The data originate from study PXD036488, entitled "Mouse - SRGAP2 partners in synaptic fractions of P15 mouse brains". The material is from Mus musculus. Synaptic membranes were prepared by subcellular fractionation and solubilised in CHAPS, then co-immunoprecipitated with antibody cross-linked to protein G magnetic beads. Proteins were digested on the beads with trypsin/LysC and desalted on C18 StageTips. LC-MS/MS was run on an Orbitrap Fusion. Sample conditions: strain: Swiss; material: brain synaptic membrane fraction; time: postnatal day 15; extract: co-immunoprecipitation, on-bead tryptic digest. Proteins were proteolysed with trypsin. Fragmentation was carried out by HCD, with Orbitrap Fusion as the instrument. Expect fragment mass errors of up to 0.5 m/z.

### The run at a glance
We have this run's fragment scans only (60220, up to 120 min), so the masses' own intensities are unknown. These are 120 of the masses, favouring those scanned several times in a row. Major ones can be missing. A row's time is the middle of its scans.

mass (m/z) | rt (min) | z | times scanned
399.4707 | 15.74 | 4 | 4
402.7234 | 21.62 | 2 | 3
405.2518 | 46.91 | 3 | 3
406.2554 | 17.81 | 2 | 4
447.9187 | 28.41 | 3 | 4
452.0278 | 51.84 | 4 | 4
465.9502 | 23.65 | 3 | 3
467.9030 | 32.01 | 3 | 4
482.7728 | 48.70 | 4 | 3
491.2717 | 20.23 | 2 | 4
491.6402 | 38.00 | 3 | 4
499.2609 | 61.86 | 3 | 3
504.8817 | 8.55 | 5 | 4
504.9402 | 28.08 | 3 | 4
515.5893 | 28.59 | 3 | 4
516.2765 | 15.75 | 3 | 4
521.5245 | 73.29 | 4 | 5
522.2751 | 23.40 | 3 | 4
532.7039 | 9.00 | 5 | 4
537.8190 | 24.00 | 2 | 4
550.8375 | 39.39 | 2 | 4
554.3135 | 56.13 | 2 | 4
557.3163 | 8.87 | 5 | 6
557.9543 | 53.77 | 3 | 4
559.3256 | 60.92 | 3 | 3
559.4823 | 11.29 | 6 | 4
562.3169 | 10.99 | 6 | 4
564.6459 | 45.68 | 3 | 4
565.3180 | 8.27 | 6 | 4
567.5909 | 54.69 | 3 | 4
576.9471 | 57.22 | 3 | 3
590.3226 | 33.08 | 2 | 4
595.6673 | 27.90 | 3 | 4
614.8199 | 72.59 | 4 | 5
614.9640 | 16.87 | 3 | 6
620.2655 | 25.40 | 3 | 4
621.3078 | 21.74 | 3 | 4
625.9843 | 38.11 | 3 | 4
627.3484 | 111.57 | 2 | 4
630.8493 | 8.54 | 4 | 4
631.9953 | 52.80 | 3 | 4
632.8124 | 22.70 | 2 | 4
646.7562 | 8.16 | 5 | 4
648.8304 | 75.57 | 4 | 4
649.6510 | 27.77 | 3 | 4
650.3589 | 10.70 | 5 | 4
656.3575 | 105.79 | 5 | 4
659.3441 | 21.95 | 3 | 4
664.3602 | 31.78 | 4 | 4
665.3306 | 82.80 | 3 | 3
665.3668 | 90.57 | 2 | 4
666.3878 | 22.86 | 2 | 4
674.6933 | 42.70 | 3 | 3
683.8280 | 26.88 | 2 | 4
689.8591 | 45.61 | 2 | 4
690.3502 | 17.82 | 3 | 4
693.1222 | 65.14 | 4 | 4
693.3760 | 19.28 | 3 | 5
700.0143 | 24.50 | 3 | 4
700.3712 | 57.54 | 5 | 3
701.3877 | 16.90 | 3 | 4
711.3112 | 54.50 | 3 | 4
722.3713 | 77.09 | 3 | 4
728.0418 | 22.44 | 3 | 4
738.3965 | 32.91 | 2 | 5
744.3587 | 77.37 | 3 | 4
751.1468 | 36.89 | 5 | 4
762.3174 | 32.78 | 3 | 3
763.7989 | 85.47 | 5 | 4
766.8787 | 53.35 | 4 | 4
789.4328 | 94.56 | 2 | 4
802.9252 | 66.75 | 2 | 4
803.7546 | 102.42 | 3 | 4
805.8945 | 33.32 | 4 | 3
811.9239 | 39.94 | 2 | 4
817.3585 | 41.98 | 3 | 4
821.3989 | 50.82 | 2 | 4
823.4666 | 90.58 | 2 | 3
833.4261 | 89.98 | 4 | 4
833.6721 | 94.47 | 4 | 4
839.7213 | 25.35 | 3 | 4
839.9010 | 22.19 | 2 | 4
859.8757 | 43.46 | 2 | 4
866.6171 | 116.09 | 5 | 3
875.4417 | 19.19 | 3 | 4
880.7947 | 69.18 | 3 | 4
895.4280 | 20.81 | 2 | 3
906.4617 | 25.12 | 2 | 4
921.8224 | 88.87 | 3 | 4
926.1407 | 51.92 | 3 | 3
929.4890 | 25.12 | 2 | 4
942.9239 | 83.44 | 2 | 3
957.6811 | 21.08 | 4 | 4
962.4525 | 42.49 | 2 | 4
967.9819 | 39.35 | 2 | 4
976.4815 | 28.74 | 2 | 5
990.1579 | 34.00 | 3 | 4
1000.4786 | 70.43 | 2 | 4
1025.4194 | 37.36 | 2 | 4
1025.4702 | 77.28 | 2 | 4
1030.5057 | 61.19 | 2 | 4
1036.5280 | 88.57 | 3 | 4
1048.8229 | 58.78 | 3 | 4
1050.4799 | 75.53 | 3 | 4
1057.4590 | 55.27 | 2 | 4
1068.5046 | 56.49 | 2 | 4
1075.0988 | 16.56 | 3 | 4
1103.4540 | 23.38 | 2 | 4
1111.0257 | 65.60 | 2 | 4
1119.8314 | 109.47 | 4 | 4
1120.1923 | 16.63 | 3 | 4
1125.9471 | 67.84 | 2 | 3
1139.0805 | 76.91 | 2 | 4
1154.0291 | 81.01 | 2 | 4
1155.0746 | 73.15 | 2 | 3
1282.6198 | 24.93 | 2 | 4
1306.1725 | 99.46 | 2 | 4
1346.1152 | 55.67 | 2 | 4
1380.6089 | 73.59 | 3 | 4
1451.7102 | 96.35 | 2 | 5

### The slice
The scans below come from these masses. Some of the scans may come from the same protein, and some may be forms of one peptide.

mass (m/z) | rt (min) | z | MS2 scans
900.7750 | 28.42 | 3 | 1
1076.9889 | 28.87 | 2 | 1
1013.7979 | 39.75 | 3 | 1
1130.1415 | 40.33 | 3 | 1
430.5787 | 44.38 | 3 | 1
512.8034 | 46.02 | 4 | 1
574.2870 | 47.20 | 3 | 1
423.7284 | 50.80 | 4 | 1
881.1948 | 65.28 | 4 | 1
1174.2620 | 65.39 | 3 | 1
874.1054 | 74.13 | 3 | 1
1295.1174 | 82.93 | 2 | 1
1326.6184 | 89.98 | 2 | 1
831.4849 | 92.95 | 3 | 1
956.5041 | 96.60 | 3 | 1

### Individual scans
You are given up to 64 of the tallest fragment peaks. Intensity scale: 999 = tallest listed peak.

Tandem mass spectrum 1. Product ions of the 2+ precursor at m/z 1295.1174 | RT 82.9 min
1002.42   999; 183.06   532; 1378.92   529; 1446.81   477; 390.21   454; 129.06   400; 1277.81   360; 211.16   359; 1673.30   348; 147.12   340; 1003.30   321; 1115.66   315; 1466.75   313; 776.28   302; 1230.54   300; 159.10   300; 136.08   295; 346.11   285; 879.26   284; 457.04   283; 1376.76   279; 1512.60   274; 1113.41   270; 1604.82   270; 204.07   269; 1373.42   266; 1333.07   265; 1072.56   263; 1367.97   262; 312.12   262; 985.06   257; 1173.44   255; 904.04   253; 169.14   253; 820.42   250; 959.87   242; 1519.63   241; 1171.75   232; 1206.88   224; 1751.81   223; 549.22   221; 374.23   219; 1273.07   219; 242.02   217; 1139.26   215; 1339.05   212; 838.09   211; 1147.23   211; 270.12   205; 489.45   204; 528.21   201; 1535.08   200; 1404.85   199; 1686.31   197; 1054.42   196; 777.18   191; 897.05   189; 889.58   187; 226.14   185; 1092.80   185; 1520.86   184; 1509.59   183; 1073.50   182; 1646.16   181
What it could be: {"FSEPLYTFSASEDLPEGSEIGSVK": "90%"}
Fragment assignments: 1002.42 (y10) | 1446.81 (y14) | 390.21 (y4) | 129.06 (y1-H2O) | 147.12 (y1) | 1003.30 (y10+i) | 1115.66 (y11) | 776.28 (y8) | 1230.54 (y12 or b11) | 136.08 (Imm-Y) | 346.11 (b3-H2O) | 1113.41 (y21(2+)) | 1604.82 (y16) | 1072.56 (b9) | 820.42 (b7-H2O) | 1751.81 (y17) | 1054.42 (b9-H2O) | 777.18 (y8+i) | 1073.50 (b9+i)

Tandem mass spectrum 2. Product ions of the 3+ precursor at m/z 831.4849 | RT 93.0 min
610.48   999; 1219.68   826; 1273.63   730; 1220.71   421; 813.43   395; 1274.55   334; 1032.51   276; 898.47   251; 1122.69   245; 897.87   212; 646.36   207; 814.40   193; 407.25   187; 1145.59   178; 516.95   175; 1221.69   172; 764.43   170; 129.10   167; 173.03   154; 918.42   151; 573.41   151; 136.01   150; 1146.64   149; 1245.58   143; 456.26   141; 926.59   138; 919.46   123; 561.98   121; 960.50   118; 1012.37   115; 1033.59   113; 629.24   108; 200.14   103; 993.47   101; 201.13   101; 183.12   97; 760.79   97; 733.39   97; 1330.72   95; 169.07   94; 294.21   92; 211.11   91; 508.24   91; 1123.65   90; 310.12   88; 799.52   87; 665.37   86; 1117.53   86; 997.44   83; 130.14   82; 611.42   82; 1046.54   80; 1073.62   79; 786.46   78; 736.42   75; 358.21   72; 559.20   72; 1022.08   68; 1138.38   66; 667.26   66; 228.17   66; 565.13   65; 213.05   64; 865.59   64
What it could be: {"YRNVLSGQNLQPPVIPLFPVIK": "99%"}
Fragment assignments: 610.48 (y11(2+)) | 1219.68 (y11) | 1273.63 (b11) | 1220.71 (y11+i) | 813.43 (y7) | 1274.55 (b11+i) | 1032.51 (b9) | 1122.69 (y10) | 646.36 (b5) | 814.40 (y7+i) | 407.25 (y7(2+)) | 1145.59 (b10) | 516.95 (b9(2+)) | 129.10 (y1-H2O) | 918.42 (b8) | 573.41 (b10(2+)) | 136.01 (Imm-Y) | 1146.64 (b10+i) | 456.26 (y4) | 926.59 (y8) | 561.98 (y10(2+)) | 1033.59 (b9+i) | 629.24 (b5-NH3 or b11-NH3(2+)) | 733.39 (b6) | 1123.65 (y10+i) | 1117.53 (a10 or b20(2+))

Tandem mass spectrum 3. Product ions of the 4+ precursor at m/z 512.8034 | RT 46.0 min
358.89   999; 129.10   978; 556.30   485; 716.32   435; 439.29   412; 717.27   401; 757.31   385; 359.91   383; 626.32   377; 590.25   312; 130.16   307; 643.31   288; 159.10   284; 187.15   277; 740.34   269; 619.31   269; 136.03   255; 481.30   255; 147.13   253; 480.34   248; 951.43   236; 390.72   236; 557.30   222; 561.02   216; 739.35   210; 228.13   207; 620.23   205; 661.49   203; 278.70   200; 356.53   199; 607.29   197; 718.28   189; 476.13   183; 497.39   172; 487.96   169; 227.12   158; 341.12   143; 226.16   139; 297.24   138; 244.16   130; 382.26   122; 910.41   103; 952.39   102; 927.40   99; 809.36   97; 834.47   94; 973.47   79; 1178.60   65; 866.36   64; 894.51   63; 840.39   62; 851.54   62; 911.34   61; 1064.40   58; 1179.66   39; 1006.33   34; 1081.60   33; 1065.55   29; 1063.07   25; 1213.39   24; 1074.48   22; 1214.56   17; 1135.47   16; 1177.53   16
What it could be: {"KVPVKDLPPFGINSPQALK": "99%"}
Fragment assignments: 129.10 (y1-H2O) | 556.30 (y5) | 439.29 (b8(2+)) | 757.31 (y7) | 590.25 (b11(2+)) | 643.31 (y6) | 147.13 (y1) | 951.43 (b18(2+) or y18-H2O(2+)) | 390.72 (b7(2+)) | 557.30 (y5+i) | 739.35 (y7-H2O) | 228.13 (b2) | 278.70 (y5(2+)) | 487.96 (b9(2+)) | 297.24 (a3) | 927.40 (y9) | 1178.60 (b11) | 1179.66 (b11+i) | 1074.48 (y10)

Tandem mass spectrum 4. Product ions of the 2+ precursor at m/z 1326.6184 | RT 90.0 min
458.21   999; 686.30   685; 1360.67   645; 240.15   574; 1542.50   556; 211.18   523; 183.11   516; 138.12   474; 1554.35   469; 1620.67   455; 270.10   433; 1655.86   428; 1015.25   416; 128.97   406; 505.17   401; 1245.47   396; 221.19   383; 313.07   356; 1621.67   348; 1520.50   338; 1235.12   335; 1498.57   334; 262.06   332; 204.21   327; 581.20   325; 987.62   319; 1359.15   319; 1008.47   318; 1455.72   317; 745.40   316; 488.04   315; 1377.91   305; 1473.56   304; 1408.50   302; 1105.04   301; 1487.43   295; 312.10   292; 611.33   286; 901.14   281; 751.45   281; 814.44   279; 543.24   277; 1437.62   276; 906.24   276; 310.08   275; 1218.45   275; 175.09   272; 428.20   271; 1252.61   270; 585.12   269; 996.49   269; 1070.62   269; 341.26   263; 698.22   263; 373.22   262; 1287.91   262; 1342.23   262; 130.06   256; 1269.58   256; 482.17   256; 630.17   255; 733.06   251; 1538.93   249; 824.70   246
What it could be: {"ASVLQMDSSIFLDDDSNQPMPVSR": "99%"}
Fragment assignments: 458.21 (y4) | 686.30 (y6) | 1360.67 (y12) | 240.15 (b3-H2O) | 1620.67 (y14) | 1245.47 (y11) | 1621.67 (y14+i) | 262.06 (y2) | 745.40 (b7) | 1473.56 (y13) | 814.44 (y7) | 175.09 (y1) | 482.17 (b5-NH3) | 630.17 (b6)

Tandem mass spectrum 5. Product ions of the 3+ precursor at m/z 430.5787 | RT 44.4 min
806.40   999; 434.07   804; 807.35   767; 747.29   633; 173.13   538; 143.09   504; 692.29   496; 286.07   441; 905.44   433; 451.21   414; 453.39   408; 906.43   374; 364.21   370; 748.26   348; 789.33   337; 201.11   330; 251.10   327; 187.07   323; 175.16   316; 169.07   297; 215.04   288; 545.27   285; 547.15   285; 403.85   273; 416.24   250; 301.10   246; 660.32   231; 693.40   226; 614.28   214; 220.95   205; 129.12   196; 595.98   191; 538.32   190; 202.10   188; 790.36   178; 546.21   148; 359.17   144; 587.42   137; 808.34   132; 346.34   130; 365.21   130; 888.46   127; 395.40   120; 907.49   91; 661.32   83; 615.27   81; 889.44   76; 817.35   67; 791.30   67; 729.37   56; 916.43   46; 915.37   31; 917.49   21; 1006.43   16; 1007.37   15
What it could be: {"VDGLVNFEKLR": "99%"}
Fragment assignments: 806.40 (y6) | 692.29 (y5) | 905.44 (y7) | 453.39 (y7(2+)) | 364.21 (b7-H2O(2+)) | 187.07 (a2) | 175.16 (y1) | 215.04 (b2) | 545.27 (y4) | 403.85 (y6(2+)) | 416.24 (y3) | 693.40 (y5+i) | 595.98 (y10(2+)) | 538.32 (y9(2+)) | 359.17 (y9(3+)) | 888.46 (y7-NH3) | 889.44 (y7-NH3+i)

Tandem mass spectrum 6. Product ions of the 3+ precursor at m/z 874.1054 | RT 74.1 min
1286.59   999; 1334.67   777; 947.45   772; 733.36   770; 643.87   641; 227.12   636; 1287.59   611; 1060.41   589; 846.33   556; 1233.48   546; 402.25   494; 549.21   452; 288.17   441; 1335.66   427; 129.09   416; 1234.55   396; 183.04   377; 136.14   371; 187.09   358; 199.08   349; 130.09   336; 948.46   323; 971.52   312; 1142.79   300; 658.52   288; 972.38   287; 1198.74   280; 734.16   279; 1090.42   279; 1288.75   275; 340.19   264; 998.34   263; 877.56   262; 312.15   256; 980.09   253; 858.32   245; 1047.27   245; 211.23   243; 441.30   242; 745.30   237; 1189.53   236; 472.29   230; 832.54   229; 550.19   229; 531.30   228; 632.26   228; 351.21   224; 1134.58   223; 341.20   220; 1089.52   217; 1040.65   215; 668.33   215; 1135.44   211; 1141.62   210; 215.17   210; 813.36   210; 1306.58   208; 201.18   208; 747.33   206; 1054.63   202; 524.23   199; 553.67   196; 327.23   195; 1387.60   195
What it could be: {"AGESLGRNWYVTPEITITDNDLR": "99%"}
Fragment assignments: 1286.59 (y11) | 1334.67 (b12) | 947.45 (y8) | 733.36 (y6) | 643.87 (y11(2+)) | 1287.59 (y11+i) | 1060.41 (y9) | 846.33 (y7) | 1233.48 (b11) | 288.17 (y2) | 1335.66 (b12+i) | 129.09 (b2) | 1234.55 (b11+i) | 136.14 (Imm-Y) | 948.46 (y8+i) | 971.52 (b9) | 734.16 (y6+i) | 1189.53 (y10) | 632.26 (y5) | 1134.58 (b10) | 327.23 (b4-H2O or b7-H2O(2+)) | 1387.60 (y12)

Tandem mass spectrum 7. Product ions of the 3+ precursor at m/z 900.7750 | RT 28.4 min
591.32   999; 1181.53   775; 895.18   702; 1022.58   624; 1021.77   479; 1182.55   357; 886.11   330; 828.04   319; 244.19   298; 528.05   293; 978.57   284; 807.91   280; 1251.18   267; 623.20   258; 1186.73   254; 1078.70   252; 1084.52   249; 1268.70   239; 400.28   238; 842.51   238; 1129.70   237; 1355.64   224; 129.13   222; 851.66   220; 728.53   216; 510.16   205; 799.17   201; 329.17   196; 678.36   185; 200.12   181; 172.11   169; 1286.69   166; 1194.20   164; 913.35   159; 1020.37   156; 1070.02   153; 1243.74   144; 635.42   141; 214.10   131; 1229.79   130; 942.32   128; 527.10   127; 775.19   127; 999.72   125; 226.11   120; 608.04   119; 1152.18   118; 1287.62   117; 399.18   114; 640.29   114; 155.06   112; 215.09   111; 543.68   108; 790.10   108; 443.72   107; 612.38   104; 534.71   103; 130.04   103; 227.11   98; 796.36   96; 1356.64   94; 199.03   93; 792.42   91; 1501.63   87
What it could be: {"QAEDTISNASSQLSSPPTSPQSSPRK": "98%"}
Fragment assignments: 591.32 (y17(3+) or y11(2+)) | 1181.53 (y11) | 895.18 (precursor-H2O(3+)) | 1021.77 (y20(2+)) | 1182.55 (y11+i) | 886.11 (y17(2+)) | 244.19 (y4(2+)) | 528.05 (b5-NH3) | 978.57 (y19(2+)) | 1251.18 (y24(2+)) | 1186.73 (y23(2+)) | 1078.70 (y21(2+)) | 1084.52 (y10) | 1268.70 (y12) | 400.28 (y3) | 842.51 (y16(2+)) | 1355.64 (y13) | 129.13 (y1-H2O) | 799.17 (y15(2+) or y7) | 329.17 (b3) | 678.36 (y13(2+)) | 200.12 (b2) | 172.11 (a2) | 1286.69 (y25(2+)) | 913.35 (b9-NH3) | 527.10 (b5-H2O or y15-H2O(3+)) | 640.29 (b6-H2O) | 790.10 (y15-H2O(2+)) | 443.72 (y8(2+)) | 1356.64 (y13+i) | 1501.63 (b15-H2O)

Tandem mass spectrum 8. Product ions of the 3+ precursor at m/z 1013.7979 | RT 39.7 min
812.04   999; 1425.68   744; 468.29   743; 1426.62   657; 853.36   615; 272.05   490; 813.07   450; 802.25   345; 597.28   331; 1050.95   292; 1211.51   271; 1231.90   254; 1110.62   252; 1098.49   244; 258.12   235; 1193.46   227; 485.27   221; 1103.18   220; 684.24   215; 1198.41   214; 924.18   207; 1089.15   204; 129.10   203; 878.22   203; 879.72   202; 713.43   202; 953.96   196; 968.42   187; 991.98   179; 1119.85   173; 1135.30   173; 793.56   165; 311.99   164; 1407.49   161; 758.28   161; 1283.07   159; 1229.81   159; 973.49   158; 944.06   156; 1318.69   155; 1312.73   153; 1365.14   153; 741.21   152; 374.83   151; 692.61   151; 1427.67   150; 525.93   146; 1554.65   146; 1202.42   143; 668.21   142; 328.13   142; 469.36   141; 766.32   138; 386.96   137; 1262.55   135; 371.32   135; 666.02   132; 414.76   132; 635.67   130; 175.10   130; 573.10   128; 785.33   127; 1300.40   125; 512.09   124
What it could be: {"AENGLSTEPSSAAAAQEPDDSSAGQAEPVPR": "90%"}
Fragment assignments: 1425.68 (y14) | 468.29 (y4) | 1426.62 (y14+i) | 853.36 (y8) | 272.05 (y2) | 802.25 (b8) | 597.28 (y5) | 1110.62 (y23-H2O(2+)) | 1098.49 (y11) | 485.27 (b5) | 1198.41 (b13-NH3) | 924.18 (y9) | 713.43 (y14(2+)) | 968.42 (b10-H2O) | 1119.85 (y23(2+)) | 1407.49 (y14-H2O) | 1554.65 (y15) | 668.21 (y6) | 469.36 (y4+i) | 371.32 (y3) | 175.10 (y1) | 785.33 (b8-NH3)

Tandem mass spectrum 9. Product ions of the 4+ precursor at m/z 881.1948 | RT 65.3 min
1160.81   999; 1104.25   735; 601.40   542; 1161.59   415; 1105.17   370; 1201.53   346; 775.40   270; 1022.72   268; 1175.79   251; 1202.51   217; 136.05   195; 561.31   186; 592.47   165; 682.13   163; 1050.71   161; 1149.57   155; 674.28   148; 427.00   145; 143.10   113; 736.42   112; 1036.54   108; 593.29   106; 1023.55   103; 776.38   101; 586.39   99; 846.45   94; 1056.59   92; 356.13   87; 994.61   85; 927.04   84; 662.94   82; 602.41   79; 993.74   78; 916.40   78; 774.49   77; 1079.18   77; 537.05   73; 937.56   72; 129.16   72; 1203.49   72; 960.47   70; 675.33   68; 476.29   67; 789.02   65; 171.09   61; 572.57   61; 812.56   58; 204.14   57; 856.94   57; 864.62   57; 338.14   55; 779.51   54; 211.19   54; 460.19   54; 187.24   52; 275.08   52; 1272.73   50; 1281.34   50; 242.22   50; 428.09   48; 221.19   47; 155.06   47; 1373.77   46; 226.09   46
What it could be: {"YGPQFTLQHVPDYRQNVYIPGSNATLTNAAGK at M+1": "75%"}
Fragment assignments: 1160.81 (b19(2+)) | 1104.25 (b18(2+)) | 601.40 (y13(2+)) | 1201.53 (y13) | 775.40 (y8) | 1022.72 (b17(2+)) | 1175.79 (y22(2+)) | 1202.51 (y13+i) | 136.05 (Imm-Y) | 561.31 (y6) | 682.13 (b17(3+)) | 674.28 (y7) | 736.42 (b18(3+)) | 776.38 (y8+i) | 586.39 (b10(2+)) | 846.45 (y9) | 960.47 (y10) | 675.33 (y7+i) | 789.02 (y16(2+)) | 204.14 (y2) | 460.19 (y5) | 275.08 (y3) | 1281.34 (b22(2+)) | 221.19 (b2) | 1373.77 (b24(2+))

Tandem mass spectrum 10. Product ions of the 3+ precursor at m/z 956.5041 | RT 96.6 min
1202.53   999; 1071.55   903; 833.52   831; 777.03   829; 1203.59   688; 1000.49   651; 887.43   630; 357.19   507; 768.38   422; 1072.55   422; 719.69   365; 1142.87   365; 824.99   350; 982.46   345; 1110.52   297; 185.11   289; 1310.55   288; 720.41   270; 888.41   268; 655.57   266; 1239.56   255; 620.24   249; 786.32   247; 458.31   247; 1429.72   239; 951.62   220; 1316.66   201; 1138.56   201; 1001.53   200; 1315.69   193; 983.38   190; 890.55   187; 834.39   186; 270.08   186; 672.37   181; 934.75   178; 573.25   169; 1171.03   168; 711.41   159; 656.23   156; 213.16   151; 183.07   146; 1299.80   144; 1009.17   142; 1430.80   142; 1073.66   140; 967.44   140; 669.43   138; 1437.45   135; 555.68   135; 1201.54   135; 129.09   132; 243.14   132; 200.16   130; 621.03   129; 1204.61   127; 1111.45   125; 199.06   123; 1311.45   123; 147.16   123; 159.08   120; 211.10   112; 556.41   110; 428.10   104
What it could be: {"TPASQDRILQEAQNLMALTNVDTPLK": "99%"}
Fragment assignments: 1202.53 (y11) | 1071.55 (y10) | 833.52 (b15(2+)) | 777.03 (b14(2+)) | 1203.59 (y11+i) | 1000.49 (y9) | 887.43 (y8) | 357.19 (y3) | 1072.55 (y10+i) | 719.69 (b13(2+)) | 982.46 (b9) | 1110.52 (b10) | 1310.55 (b12) | 888.41 (y8+i) | 1239.56 (b11) | 620.24 (b11(2+)) | 786.32 (y7) | 458.31 (y4) | 1429.72 (y13) | 1001.53 (y9+i) | 1315.69 (y12) | 983.38 (b9+i) | 270.08 (b3) | 672.37 (y6) | 934.75 (b17(2+) or y17-H2O(2+)) | 573.25 (y5) | 656.23 (b12(2+)) | 1299.80 (y23(2+)) | 1430.80 (y13+i) | 555.68 (b10(2+)) | 129.09 (y1-H2O) | 243.14 (y2-NH3 or b5(2+)) | 1111.45 (b10+i) | 199.06 (b2) | 1311.45 (b12+i) | 147.16 (y1)

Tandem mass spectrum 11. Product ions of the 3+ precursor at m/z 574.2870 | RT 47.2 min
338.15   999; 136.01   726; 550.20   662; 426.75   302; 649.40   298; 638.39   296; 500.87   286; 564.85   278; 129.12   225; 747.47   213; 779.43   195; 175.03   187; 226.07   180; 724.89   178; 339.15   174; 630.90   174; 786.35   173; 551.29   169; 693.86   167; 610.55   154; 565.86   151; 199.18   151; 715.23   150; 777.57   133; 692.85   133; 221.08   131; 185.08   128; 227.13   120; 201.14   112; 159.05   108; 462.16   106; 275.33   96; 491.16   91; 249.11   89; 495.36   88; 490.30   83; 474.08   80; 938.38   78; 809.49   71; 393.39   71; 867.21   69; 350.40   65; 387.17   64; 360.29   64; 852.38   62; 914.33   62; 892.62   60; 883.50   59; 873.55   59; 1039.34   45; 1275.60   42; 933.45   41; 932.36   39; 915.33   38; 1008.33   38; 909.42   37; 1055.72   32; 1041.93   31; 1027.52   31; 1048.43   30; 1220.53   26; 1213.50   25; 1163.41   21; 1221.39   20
What it could be: {"YGPQFTLQHVPDYR": "99%"}
Fragment assignments: 338.15 (y2) | 136.01 (Imm-Y) | 550.20 (y4) | 649.40 (y5) | 638.39 (y10(2+)) | 500.87 (y12(3+)) | 564.85 (y9(2+)) | 779.43 (y13(2+)) | 175.03 (y1) | 786.35 (y6) | 551.29 (y4+i) | 221.08 (b2) | 914.33 (y7) | 1275.60 (y10) | 915.33 (y7+i) | 1027.52 (y8)

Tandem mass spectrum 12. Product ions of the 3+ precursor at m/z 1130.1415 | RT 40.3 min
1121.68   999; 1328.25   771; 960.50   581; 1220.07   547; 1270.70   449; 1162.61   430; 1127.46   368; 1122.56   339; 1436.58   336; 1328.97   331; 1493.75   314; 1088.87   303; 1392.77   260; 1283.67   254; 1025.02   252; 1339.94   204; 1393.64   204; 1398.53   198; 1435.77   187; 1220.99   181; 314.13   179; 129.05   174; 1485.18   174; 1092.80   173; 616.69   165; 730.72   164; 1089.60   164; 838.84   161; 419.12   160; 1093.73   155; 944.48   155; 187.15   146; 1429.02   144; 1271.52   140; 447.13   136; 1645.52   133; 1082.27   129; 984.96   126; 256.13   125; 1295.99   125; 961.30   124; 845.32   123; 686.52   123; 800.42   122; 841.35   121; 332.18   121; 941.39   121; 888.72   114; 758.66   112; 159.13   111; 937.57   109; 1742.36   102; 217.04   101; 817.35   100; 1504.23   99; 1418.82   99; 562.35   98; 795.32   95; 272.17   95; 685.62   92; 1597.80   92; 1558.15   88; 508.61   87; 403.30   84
What it could be: {"VSSEDSEDTDFQESGVSEEVSESEDEQRPR": "99%"}
Fragment assignments: 1328.25 (y23(2+)) | 960.50 (y17(2+)) | 1220.07 (y21(2+)) | 1270.70 (y22(2+)) | 1162.61 (y20(2+)) | 1127.46 (y9-H2O) | 1436.58 (y25(2+)) | 1493.75 (y26(2+)) | 1088.87 (y19(2+)) | 1392.77 (y24(2+)) | 1025.02 (y18(2+)) | 616.69 (y10(2+)) | 838.84 (y14(2+)) | 187.15 (b2) | 1645.52 (y29(2+)) | 256.13 (b3-H2O) | 800.42 (y6) | 888.72 (y15(2+)) | 159.13 (a2) | 795.32 (y13(2+)) | 272.17 (y2) | 685.62 (y5) | 1558.15 (y27(2+)) | 403.30 (b4)

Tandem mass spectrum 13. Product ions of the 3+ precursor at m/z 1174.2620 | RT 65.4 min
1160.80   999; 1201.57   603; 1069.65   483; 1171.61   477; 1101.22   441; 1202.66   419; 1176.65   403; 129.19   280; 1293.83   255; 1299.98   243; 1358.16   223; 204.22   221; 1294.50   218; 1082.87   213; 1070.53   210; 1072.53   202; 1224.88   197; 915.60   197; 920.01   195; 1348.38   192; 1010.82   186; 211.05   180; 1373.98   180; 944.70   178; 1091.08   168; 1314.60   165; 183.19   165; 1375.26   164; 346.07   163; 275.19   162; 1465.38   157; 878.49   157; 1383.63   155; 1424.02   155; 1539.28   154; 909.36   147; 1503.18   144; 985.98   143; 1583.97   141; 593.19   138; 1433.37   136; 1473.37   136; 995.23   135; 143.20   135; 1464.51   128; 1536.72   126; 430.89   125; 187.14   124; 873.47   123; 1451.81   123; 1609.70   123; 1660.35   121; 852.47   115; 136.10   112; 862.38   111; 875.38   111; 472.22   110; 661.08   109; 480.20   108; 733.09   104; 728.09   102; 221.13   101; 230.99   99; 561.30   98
What it could be: {"YGPQFTLQHVPDYRQNVYIPGSNATLTNAAGK": "99%"}
Fragment assignments: 1160.80 (b19(2+)) | 1201.57 (y13) | 1069.65 (y20(2+)) | 1171.61 (b10) | 1101.22 (y30(3+)) | 1202.66 (y13+i) | 1293.83 (y24(2+)) | 1358.16 (y25(2+)) | 204.22 (y2) | 1072.53 (b9) | 1373.98 (b24(2+)) | 1314.60 (y14) | 346.07 (y4) | 275.19 (y3) | 1383.63 (b12) | 1424.02 (b25(2+)) | 593.19 (b5) | 187.14 (y2-NH3) | 136.10 (Imm-Y) | 221.13 (b2) | 230.99 (y5(2+)) | 561.30 (y6)

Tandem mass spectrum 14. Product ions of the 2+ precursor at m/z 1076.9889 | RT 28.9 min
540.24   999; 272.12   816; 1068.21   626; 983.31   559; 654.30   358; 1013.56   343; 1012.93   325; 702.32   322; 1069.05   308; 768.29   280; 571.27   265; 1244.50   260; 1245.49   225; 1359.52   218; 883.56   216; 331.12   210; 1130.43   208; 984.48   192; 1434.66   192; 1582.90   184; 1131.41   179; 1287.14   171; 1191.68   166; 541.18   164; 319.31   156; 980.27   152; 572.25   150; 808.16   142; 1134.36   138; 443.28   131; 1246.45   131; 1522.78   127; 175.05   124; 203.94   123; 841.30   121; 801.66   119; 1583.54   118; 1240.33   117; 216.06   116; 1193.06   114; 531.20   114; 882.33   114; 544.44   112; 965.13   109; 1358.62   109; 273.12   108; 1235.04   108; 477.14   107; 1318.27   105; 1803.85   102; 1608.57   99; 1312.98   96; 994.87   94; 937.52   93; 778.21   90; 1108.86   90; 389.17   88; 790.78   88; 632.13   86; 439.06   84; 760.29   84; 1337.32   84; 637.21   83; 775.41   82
What it could be: {"LTSQDSYNNFTNNNPGNPR": "99%"}
Fragment assignments: 540.24 (y5) | 272.12 (y2) | 1068.21 (precursor-H2O(2+)) | 983.31 (y9) | 654.30 (y6) | 768.29 (y7) | 1244.50 (y11) | 1245.49 (y11+i) | 1130.43 (y10) | 984.48 (y9+i) | 1131.41 (y10+i) | 541.18 (y5+i) | 443.28 (y4) | 175.05 (y1) | 882.33 (y8) | 1358.62 (y12) | 1608.57 (y14) | 778.21 (b7-NH3) | 632.13 (b6) | 637.21 (y6-NH3)

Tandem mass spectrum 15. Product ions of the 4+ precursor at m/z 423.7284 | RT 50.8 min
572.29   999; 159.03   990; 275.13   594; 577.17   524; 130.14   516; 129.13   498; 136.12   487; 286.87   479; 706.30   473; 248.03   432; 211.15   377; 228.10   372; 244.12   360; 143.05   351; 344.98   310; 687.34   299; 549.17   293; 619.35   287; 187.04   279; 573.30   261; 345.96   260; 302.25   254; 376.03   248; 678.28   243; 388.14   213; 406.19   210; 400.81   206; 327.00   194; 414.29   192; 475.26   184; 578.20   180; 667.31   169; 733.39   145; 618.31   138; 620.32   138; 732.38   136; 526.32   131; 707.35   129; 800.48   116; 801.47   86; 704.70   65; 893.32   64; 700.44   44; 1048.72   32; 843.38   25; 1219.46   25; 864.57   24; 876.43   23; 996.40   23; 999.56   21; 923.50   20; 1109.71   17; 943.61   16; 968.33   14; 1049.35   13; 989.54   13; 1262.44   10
What it could be: {"ARWYEWLDPSIKK": "99%"}
Fragment assignments: 572.29 (y5) | 159.03 (Imm-W) | 275.13 (y2) | 577.17 (b4) | 129.13 (y1-H2O) | 136.12 (Imm-Y) | 286.87 (y5(2+)) | 706.30 (b5) | 228.10 (b2) | 687.34 (y6) | 549.17 (y9-H2O(2+) or a4) | 573.30 (y5+i) | 678.28 (a5) | 388.14 (y3) | 400.81 (y7(2+)) | 414.29 (b3) | 475.26 (y4) | 578.20 (b4+i) | 707.35 (b5+i) | 800.48 (y7) | 700.44 (b11-H2O(2+))

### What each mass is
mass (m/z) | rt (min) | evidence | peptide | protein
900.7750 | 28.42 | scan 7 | QAEDTISNASSQLSSPPTSPQSSPRK | Rapgef2
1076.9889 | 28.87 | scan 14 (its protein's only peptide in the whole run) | LTSQDSYNNFTNNNPGNPR | Bcas3 (rests on one peptide)
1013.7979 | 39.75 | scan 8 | AENGLSTEPSSAAAAQEPDDSSAGQAEPVPR | UPF0688 protein C1orf174 homolog (Q80WR5)
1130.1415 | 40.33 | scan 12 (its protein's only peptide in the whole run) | VSSEDSEDTDFQESGVSEEVSESEDEQRPR | Atrx (rests on one peptide)
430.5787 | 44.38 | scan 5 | VDGLVNFEKLR | Rapgef2
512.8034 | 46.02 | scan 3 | KVPVKDLPPFGINSPQALK | Rapgef2
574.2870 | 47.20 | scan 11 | YGPQFTLQHVPDYR | Pcdhgc3
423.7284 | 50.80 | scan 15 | ARWYEWLDPSIKK | Cdc5l
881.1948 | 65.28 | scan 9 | YGPQFTLQHVPDYRQNVYIPGSNATLTNAAGK at M+1 (uncertain) | Pcdhgc3, if the peptide is right
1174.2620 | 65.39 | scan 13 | YGPQFTLQHVPDYRQNVYIPGSNATLTNAAGK | Pcdhgc3
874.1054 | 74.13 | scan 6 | AGESLGRNWYVTPEITITDNDLR | Ajm1
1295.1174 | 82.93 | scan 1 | FSEPLYTFSASEDLPEGSEIGSVK | Fat2
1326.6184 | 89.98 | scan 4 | ASVLQMDSSIFLDDDSNQPMPVSR | UPF0688 protein C1orf174 homolog (Q80WR5)
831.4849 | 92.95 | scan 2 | YRNVLSGQNLQPPVIPLFPVIK | Rapgef2
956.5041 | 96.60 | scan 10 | TPASQDRILQEAQNLMALTNVDTPLK | Cdc5l

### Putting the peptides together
- Scans 2, 3, 5 and 7: 4 peptides of Rap guanine nucleotide exchange factor 2 (Rapgef2, Q8CHG7). These scans cover residues 853-874, 888-898, 1066-1084 and 1101-1126 of its 1496 residues.
- Scans 4 and 8: 2 peptides of UPF0688 protein C1orf174 homolog (Q80WR5). These scans cover residues 129-159 and 165-188 of its 230 residues.
- Scans 10 and 15: 2 peptides of Cell division cycle 5-like protein (Cdc5l, Q6A068). These scans cover residues 48-60 and 355-380 of its 802 residues.
- Scans 11 and 13: 2 peptides of Protocadherin gamma-C3 (Pcdhgc3, Q91XX1). These scans cover residues 881-912 of its 934 residues. Scan 9 may belong here too.